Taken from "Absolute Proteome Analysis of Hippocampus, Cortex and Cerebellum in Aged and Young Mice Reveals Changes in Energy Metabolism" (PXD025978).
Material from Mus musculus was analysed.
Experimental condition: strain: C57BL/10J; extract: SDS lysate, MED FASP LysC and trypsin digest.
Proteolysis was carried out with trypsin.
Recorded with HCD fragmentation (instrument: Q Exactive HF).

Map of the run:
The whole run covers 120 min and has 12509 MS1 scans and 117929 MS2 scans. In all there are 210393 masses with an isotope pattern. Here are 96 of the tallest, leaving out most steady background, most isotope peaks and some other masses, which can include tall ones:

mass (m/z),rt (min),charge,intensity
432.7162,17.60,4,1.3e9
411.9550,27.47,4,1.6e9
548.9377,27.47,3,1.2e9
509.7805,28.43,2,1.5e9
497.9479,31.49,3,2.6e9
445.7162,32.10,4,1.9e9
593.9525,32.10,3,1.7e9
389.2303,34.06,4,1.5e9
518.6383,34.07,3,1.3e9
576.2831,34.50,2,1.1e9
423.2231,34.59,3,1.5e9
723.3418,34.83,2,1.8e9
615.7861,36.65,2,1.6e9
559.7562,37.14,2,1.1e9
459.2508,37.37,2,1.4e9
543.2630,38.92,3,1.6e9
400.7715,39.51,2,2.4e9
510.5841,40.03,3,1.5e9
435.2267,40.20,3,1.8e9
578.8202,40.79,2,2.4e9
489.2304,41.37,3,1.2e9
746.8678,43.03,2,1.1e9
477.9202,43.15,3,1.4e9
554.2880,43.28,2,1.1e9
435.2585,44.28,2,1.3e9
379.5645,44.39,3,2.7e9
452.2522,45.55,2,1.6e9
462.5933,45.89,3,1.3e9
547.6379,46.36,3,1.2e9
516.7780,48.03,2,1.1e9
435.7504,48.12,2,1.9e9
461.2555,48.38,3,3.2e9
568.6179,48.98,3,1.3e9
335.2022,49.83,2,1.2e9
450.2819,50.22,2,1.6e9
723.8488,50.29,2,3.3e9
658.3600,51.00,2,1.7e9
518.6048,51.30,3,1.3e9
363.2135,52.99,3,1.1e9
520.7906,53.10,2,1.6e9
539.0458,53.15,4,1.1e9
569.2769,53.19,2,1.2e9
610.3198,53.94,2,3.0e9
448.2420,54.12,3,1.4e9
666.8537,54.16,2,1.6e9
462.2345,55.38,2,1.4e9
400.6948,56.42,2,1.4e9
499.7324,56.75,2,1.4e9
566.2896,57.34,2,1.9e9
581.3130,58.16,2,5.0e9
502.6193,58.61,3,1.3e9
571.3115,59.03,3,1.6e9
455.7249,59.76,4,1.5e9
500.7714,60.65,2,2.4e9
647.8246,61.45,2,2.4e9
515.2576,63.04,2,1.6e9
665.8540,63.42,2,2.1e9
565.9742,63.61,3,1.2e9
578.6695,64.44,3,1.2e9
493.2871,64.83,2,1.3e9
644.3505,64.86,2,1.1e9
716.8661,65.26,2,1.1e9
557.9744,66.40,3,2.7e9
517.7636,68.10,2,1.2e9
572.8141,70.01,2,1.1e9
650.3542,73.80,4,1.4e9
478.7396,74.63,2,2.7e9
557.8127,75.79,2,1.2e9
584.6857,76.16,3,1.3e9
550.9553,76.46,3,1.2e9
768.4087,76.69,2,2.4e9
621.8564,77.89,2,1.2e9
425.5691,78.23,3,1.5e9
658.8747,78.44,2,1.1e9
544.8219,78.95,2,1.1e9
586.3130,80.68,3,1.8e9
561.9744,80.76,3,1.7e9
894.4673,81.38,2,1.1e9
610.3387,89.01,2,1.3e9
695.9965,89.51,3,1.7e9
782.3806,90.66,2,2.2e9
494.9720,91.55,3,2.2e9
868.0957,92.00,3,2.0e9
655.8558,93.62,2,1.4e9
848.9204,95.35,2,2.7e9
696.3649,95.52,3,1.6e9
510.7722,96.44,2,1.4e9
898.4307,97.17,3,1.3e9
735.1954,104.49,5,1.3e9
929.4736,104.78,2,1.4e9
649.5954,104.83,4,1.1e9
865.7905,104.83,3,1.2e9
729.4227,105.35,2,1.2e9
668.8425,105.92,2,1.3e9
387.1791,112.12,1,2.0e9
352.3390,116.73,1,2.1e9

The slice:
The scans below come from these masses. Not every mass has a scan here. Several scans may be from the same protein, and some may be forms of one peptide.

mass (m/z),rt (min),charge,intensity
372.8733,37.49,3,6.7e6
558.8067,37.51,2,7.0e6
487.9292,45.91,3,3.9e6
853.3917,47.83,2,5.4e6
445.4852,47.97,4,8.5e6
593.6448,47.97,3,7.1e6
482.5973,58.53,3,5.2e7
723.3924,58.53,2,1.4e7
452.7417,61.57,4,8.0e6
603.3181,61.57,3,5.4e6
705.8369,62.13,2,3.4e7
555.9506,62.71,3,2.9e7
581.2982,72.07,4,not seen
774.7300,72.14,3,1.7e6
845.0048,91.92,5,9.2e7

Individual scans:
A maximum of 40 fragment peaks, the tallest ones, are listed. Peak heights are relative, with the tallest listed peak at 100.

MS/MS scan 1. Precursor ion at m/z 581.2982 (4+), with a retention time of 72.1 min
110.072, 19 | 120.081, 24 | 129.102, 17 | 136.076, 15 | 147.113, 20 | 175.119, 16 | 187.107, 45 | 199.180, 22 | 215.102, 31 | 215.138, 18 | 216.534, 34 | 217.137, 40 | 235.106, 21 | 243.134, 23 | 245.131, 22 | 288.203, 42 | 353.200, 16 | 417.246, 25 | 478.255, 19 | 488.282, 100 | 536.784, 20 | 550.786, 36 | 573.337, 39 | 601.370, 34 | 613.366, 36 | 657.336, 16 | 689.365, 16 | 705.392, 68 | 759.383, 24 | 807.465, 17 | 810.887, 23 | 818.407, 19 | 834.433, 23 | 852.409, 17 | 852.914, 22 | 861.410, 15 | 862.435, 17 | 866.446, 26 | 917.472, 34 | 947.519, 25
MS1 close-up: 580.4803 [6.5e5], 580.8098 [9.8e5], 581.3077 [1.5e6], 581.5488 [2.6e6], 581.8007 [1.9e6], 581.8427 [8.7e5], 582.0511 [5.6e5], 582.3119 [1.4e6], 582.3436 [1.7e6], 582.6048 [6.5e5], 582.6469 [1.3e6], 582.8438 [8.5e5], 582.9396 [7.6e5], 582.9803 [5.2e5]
Labelled peaks: 175.119: y1 +R | 288.203: y2 +L | 417.246: y3 +E | 488.282: y4 +A | 601.370: y5 +L | 862.435: y8 +GCT | 866.446: b7 | 550.786: b9 2+ +PH | 657.336: b12 2+ +VGG | 759.383: b14 2+ +FG | 810.887: b15 2+ +C | 861.410: b16 2+ +T | 852.409: b16-H2O 2+ | 215.138: internal-TL | 243.134: internal-EL | 110.072: immonium H | 120.081: immonium F | 852.914: b16-H2O 2+ isotope
Match: PQQQREVPHVGGFGCTLAELR
Confidence in the match: 99%

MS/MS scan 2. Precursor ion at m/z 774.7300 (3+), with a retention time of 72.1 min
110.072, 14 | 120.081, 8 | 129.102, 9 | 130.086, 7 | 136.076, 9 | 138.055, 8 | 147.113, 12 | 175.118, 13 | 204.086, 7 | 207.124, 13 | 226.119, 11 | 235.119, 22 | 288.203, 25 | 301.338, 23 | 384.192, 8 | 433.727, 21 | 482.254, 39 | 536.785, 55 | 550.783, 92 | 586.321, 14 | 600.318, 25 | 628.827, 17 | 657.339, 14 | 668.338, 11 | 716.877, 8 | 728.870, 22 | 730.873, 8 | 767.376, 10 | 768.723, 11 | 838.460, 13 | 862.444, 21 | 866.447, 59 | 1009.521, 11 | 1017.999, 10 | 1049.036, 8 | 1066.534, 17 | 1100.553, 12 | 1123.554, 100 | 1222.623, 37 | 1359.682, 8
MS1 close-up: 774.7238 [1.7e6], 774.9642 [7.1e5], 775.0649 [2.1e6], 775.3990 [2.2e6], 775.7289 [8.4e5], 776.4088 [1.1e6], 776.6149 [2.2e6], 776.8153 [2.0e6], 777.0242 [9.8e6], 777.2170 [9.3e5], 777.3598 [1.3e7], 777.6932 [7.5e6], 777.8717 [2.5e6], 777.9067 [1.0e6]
Same neutral mass as scan 1, at another charge and at about the same time. The peaks in common include scan 1's b7, b9 2+, b12 2+, y1, y2 and y8.
Labelled peaks: 175.118: y1 +R | 288.203: y2 +L | 862.444: y8 | 1009.521: y9 +F | 1066.534: y10 +G | 1123.554: y11 +G | 1222.623: y12 +V | 1359.682: y13 +H | 728.870: y14 2+ +P | 1049.036: y19 2+ | 226.119: b2 +PQ | 767.376: b6 | 384.192: b6 2+ | 866.447: b7 +V | 433.727: b7 2+ | 482.254: b8 2+ +P | 1100.553: b9 +H | 550.783: b9 2+ | 600.318: b10 2+ +V | 628.827: b11 2+ +G | 657.339: b12 2+ +G | 730.873: b13 2+ +F | 1017.999: b19 2+ | 768.723: precursor-H2O 3+ | 207.124: internal-PH-CO | 235.119: internal-PH | 110.072: immonium H | 120.081: immonium F
Match: PQQQREVPHVGGFGCTLAELR
Confidence in the match: 99%

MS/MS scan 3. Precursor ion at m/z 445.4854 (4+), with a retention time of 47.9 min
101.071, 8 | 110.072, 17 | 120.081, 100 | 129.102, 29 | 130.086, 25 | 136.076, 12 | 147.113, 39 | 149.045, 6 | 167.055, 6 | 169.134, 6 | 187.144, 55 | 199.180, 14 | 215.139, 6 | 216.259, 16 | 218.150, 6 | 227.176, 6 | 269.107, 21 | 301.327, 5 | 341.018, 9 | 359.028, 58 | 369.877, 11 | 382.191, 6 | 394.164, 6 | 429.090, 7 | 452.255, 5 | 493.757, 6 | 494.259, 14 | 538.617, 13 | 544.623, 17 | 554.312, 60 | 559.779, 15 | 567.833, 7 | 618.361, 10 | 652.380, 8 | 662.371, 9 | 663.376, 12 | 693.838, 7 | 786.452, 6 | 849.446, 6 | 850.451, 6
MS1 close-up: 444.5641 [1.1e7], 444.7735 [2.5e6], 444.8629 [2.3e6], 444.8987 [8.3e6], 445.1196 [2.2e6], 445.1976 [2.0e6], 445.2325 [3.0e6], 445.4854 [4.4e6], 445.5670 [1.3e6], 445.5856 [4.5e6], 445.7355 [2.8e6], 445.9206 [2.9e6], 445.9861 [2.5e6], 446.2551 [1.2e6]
Labelled peaks: 147.113: y1 +K | 567.833: y11 2+ | 618.361: y12 2+ +T | 544.623: y16 3+ | 129.102: y1-H2O | 130.086: y1-NH3 | 110.072: immonium H | 120.081: immonium F | 136.076: immonium Y
Match: FGSDHTGVGRSIVYGVK
Confidence in the match: 90%

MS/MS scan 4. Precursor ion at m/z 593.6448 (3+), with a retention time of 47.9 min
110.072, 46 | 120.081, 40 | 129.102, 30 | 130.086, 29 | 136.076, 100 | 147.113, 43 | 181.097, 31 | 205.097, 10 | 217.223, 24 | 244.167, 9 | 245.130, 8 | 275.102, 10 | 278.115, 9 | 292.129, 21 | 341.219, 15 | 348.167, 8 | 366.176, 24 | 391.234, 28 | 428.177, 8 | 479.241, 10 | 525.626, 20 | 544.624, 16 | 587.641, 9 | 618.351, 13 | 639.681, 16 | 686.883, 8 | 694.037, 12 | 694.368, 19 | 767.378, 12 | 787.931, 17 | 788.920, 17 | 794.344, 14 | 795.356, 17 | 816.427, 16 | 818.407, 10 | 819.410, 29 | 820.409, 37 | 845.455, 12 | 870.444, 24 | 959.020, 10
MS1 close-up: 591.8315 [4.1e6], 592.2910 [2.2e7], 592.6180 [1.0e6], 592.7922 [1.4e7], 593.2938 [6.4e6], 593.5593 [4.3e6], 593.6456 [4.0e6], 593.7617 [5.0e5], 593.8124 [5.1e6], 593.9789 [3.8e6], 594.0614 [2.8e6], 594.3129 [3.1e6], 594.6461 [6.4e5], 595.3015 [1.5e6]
The same neutral mass as scan 3, in a different charge state and at about the same time. The peaks in common include scan 3's y1, y12 2+ and y16 3+.
Labelled peaks: 147.113: y1 +K | 618.351: y12 2+ | 686.883: y13 2+ +H | 816.427: y16 2+ +GSD | 544.624: y16 3+ | 205.097: b2 +FG | 292.129: b3 +S | 767.378: b15 2+ | 129.102: y1-H2O | 130.086: y1-NH3 | 587.641: precursor-H2O 3+ | 110.072: immonium H | 120.081: immonium F | 136.076: immonium Y
Match: FGSDHTGVGRSIVYGVK
Confidence in the match: 90%

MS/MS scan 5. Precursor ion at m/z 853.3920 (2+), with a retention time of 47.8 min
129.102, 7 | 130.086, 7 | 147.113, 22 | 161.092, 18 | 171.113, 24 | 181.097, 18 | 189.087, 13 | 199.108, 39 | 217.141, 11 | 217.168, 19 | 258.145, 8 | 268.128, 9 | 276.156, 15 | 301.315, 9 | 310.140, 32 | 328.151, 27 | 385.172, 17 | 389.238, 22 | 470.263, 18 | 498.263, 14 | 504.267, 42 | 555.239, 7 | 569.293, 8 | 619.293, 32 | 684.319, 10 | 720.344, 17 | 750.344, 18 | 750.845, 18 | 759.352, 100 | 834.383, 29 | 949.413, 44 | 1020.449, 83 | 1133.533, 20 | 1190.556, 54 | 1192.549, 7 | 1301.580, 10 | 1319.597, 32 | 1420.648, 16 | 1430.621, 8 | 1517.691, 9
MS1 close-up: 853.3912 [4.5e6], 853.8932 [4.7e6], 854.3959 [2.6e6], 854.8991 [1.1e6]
Labelled peaks: 147.113: y1 +K | 276.156: y2 +E | 389.238: y3 +L | 504.267: y4 +D | 619.293: y5 +N[+0.9840] | 720.344: y6 +T | 834.383: y7 +N | 949.413: y8 +D | 1020.449: y9 +A | 1133.533: y10 +L | 1190.556: y11 +G | 1319.597: y12 +E | 1420.648: y13 +T | 1517.691: y14 +P | 759.352: y14 2+ | 189.087: b2 +TS | 1430.621: b14 | 129.102: y1-H2O | 130.086: y1-NH3 | 1301.580: y12-H2O | 750.344: y14-H2O 2+ | 750.845: y14-NH3 2+ | 268.128: b3-H2O | 555.239: b6-H2O | 161.092: a2 | 258.145: a3 | 171.113: internal-GL | 181.097: internal-PT-H2O | 199.108: internal-PT | 310.140: internal-PTE-H2O | 328.151: internal-PTE | 385.172: internal-PTEG | 569.293: internal-PTEGLA
Match: TSPTEGLADNTN[+0.9840]DLEK
Confidence in the match: 99%

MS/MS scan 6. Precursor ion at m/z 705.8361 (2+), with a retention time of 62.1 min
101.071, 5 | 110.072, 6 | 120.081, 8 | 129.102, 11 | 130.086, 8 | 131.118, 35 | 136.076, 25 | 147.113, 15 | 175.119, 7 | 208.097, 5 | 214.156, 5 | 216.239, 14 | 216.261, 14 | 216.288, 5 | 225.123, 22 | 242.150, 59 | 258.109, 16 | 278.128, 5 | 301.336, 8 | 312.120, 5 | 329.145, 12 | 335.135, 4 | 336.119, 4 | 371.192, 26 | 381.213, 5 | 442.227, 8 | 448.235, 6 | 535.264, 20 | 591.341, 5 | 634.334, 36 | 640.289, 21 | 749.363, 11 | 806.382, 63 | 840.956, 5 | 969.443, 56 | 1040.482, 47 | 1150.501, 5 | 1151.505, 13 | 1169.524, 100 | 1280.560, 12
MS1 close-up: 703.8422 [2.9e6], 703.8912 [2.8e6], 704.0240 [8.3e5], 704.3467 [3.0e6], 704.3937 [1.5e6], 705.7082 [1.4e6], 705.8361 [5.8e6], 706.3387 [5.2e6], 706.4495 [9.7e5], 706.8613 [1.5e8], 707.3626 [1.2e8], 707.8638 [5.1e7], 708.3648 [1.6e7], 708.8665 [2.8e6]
Labelled peaks: 175.119: y1 +R | 278.128: y2 +C | 448.235: y4 +GL | 535.264: y5 +S | 634.334: y6 +V | 749.363: y7 +D | 806.382: y8 +G | 969.443: y9 +Y | 1040.482: y10 +A | 1169.524: y11 +E | 242.150: b2 +IQ | 371.192: b3 +E | 442.227: b4 +A | 1151.505: y11-H2O | 1280.560: y12-NH3 | 640.289: y12-H2O 2+ | 225.123: b2-NH3 | 214.156: a2 | 258.109: internal-QE | 329.145: internal-QEA | 336.119: internal-YGD | 101.071: immonium Q | 136.076: immonium Y
Match: IQEAYGDVSGLCR
Confidence in the match: 99%

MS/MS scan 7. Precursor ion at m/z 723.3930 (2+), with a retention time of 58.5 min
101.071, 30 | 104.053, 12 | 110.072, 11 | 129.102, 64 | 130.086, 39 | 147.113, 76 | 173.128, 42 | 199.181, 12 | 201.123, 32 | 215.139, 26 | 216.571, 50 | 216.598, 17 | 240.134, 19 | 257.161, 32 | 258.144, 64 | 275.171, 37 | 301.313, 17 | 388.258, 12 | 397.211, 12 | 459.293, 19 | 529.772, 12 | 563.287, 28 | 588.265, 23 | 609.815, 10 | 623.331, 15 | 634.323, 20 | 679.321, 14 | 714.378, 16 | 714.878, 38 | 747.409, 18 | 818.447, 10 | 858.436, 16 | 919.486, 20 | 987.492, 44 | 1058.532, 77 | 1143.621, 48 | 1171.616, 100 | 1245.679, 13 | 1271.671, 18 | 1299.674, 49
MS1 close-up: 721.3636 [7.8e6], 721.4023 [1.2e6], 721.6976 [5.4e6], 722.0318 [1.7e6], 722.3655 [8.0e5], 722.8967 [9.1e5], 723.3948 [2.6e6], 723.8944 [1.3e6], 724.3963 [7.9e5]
Labelled peaks: 147.113: y1 +K | 275.171: y2 +Q | 388.258: y3 +L | 459.293: y4 +A | 1245.679: y11 | 623.331: y11 2+ | 201.123: b2 +SL | 987.492: b9 | 1058.532: b10 +A | 529.772: b10 2+ | 1171.616: b11 +L | 1299.674: b12 +Q | 129.102: y1-H2O | 130.086: y1-NH3 | 257.161: y2-H2O | 258.144: y2-NH3 | 173.128: a2 | 1143.621: a11 | 1271.671: a12 | 714.378: precursor-H2O 2+ | 714.878: precursor-NH3 2+ | 101.071: immonium Q | 104.053: immonium M
Match: SLMELRGAEALQK
Confidence in the match: 98%

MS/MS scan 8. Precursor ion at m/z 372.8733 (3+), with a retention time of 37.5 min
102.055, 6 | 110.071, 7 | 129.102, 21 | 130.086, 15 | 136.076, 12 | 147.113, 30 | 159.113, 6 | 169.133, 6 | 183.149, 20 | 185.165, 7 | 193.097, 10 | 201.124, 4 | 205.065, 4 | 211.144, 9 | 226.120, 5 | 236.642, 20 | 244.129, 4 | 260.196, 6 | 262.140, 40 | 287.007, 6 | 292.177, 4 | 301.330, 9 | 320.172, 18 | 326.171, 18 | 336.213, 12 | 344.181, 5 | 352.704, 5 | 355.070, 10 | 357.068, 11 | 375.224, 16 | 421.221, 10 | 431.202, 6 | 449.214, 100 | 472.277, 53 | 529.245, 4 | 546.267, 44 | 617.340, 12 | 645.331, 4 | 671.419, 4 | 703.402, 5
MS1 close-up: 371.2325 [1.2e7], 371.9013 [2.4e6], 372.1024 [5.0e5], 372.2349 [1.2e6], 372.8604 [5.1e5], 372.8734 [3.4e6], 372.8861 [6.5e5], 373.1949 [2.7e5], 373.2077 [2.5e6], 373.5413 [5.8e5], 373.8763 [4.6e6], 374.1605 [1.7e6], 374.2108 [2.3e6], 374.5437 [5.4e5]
Labelled peaks: 147.113: y1 +K | 262.140: y2 +D | 375.224: y3 +L | 472.277: y4 +P | 236.642: y4 2+ | 320.172: b2 +RY | 449.214: b3 +E | 546.267: b4 +P | 645.331: b5 +V | 129.102: y1-H2O | 130.086: y1-NH3 | 244.129: y2-H2O | 431.202: b3-H2O | 529.245: b4-NH3 | 292.177: a2 | 421.221: a3 | 617.340: a5 | 183.149: internal-PL-CO | 211.144: internal-PL | 326.171: internal-EPV | 102.055: immonium E | 136.076: immonium Y
Match: RYEPVPLDK
Confidence in the match: 99%

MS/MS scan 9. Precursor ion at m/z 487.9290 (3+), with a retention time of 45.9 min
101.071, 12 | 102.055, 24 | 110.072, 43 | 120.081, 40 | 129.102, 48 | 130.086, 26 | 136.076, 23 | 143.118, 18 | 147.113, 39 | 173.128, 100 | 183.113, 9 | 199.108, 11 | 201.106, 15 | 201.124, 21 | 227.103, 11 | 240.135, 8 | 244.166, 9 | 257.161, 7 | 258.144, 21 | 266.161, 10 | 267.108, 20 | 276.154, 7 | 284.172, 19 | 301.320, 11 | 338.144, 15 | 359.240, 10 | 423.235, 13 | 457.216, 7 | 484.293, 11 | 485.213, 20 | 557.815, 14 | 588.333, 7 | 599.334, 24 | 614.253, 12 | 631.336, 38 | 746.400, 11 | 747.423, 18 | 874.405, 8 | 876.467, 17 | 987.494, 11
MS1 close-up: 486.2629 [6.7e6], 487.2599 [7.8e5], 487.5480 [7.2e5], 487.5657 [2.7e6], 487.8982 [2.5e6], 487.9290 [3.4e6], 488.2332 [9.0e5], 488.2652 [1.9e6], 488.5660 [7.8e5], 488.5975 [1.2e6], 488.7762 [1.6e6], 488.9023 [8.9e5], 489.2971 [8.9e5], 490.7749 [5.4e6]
Relative to scan 7, this peptide measures about 15.99 Da heavier. Shared peaks include that scan's b2 and y1. Shifted by that mass, divided by the ion's charge: that scan's y11 2+ to 631.336.
Labelled peaks: 147.113: y1 +K | 588.333: y5 | 557.815: y10 2+ | 631.336: y11 2+ +M[+15.9949] | 201.124: b2 +SL | 746.400: b6 | 129.102: y1-H2O | 130.086: y1-NH3 | 257.161: y2-H2O | 258.144: y2-NH3 | 484.293: y9-H2O 2+ | 599.334: y11-CH4SO 2+ | 183.113: b2-H2O | 173.128: a2 | 101.071: immonium Q | 102.055: immonium E
Match: SLM[+15.9949]ELRGAEALQK
Confidence in the match: 90%

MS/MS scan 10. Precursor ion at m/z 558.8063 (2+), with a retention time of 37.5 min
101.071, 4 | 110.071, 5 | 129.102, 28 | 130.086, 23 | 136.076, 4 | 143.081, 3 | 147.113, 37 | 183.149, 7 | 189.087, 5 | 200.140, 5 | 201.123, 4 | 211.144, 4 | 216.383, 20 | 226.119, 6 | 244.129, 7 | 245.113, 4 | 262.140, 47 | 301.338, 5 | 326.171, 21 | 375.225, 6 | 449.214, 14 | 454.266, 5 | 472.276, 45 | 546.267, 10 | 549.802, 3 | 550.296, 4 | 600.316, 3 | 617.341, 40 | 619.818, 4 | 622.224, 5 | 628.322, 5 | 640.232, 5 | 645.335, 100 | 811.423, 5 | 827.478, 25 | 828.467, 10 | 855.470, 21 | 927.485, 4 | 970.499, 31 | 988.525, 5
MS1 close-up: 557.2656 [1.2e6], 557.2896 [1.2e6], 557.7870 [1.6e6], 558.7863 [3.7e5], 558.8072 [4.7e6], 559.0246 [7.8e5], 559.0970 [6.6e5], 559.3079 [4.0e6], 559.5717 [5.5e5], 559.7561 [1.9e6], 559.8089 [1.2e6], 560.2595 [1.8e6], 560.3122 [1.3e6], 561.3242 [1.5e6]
The same neutral mass as scan 8, in a different charge state and at about the same time. Recurring here: that scan's b3, b4, b5, y1, y2, y3 and y4.
Labelled peaks: 147.113: y1 +K | 262.140: y2 +D | 375.225: y3 +L | 472.276: y4 +P | 449.214: b3 +RYE | 546.267: b4 +P | 645.335: b5 +V | 855.470: b7 +PL | 970.499: b8 +D | 129.102: y1-H2O | 130.086: y1-NH3 | 244.129: y2-H2O | 245.113: y2-NH3 | 454.266: y4-H2O | 617.341: a5 | 827.478: a7 | 549.802: precursor-H2O 2+ | 550.296: precursor-NH3 2+ | 183.149: internal-PL-CO | 211.144: internal-PL | 326.171: internal-EPV | 136.076: immonium Y
Match: RYEPVPLDK
Confidence in the match: 99%

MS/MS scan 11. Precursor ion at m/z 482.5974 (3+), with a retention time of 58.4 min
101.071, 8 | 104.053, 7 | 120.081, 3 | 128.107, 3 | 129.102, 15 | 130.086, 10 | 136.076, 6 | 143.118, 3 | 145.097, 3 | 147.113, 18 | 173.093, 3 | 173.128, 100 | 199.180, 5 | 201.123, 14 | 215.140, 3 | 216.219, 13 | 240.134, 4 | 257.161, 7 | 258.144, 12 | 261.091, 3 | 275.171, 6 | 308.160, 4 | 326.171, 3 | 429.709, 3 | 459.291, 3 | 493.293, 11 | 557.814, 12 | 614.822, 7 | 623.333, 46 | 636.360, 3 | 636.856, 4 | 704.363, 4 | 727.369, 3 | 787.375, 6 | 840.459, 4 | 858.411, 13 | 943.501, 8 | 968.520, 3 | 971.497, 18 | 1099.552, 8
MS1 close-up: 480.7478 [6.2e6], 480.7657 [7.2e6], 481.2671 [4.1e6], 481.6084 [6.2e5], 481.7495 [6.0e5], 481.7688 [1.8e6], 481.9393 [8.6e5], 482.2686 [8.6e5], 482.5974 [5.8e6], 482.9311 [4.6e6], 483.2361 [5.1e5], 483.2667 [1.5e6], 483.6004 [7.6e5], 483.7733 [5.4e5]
The same neutral mass as scan 7, in a different charge state and at about the same time. Shared peaks include scan 7's b2, y1, y2, y4 and y11 2+.
Labelled peaks: 147.113: y1 +K | 275.171: y2 +Q | 459.291: y4 +AL | 493.293: y9 2+ | 557.814: y10 2+ +E | 623.333: y11 2+ +M | 201.123: b2 +SL | 129.102: y1-H2O | 130.086: y1-NH3 | 257.161: y2-H2O | 258.144: y2-NH3 | 614.822: y11-NH3 2+ | 173.128: a2 | 261.091: internal-ME | 101.071: immonium Q | 104.053: immonium M
Match: SLMELRGAEALQK
Confidence in the match: 99%

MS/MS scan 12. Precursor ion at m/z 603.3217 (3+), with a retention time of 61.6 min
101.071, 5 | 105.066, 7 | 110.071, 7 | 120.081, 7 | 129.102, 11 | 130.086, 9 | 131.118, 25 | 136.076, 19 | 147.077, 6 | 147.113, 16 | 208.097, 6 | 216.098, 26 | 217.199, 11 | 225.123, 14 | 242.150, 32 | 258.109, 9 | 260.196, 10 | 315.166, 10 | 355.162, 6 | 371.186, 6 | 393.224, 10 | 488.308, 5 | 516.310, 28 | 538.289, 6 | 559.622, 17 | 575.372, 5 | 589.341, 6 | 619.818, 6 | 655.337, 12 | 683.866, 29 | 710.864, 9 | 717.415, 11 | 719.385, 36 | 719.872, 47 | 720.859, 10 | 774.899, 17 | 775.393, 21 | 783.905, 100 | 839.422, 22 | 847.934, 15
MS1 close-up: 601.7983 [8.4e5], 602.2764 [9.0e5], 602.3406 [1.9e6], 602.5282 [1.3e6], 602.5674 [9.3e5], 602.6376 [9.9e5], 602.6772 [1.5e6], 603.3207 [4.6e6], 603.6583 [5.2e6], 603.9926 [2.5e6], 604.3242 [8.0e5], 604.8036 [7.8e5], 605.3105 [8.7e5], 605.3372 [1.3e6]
Labelled peaks: 147.113: y1 +K | 260.196: y2 +L | 516.310: y9 2+ | 683.866: y12 2+ +YGD | 719.385: y13 2+ +A | 783.905: y14 2+ +E | 847.934: y15 2+ +Q | 242.150: b2 +IQ | 129.102: y1-H2O | 130.086: y1-NH3 | 710.864: y13-NH3 2+ | 774.899: y14-H2O 2+ | 775.393: y14-NH3 2+ | 839.422: y15-NH3 2+ | 225.123: b2-NH3 | 258.109: internal-QE | 101.071: immonium Q | 136.076: immonium Y
Match: IQEAYGDVSGLCRRLK
Confidence in the match: 90%

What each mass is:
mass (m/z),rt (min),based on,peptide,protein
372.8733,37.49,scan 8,RYEPVPLDK,Shfl
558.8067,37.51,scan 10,RYEPVPLDK,Shfl
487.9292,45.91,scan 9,SLM[+15.9949]ELRGAEALQK,Atp2b3
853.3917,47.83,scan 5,TSPTEGLADNTN[+0.9840]DLEK,Atp2b3
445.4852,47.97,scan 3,FGSDHTGVGRSIVYGVK,Shfl
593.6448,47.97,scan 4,FGSDHTGVGRSIVYGVK,Shfl
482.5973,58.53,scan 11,SLMELRGAEALQK,Atp2b3
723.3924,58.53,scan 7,SLMELRGAEALQK,Atp2b3
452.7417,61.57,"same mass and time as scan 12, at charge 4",IQEAYGDVSGLCRRLK,Atp2b3
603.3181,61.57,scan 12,IQEAYGDVSGLCRRLK,Atp2b3
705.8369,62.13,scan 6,IQEAYGDVSGLCR,Atp2b3
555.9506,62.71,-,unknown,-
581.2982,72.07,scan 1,PQQQREVPHVGGFGCTLAELR,Atp2b3
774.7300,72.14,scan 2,PQQQREVPHVGGFGCTLAELR,Atp2b3
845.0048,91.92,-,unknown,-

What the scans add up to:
- Scans 1, 2, 5, 6, 7, 9, 11 and 12: 5 peptides of Calcium-transporting ATPase (Atp2b3, Q0VF55). These scans cover residues 15-80 of its 1220 residues.
- Scans 3, 4, 8 and 10: 2 peptides of Shiftless antiviral inhibitor of ribosomal frameshifting protein homolog (Shfl, Q8CAK3). These scans cover residues 35-51 and 138-146 of its 290 residues.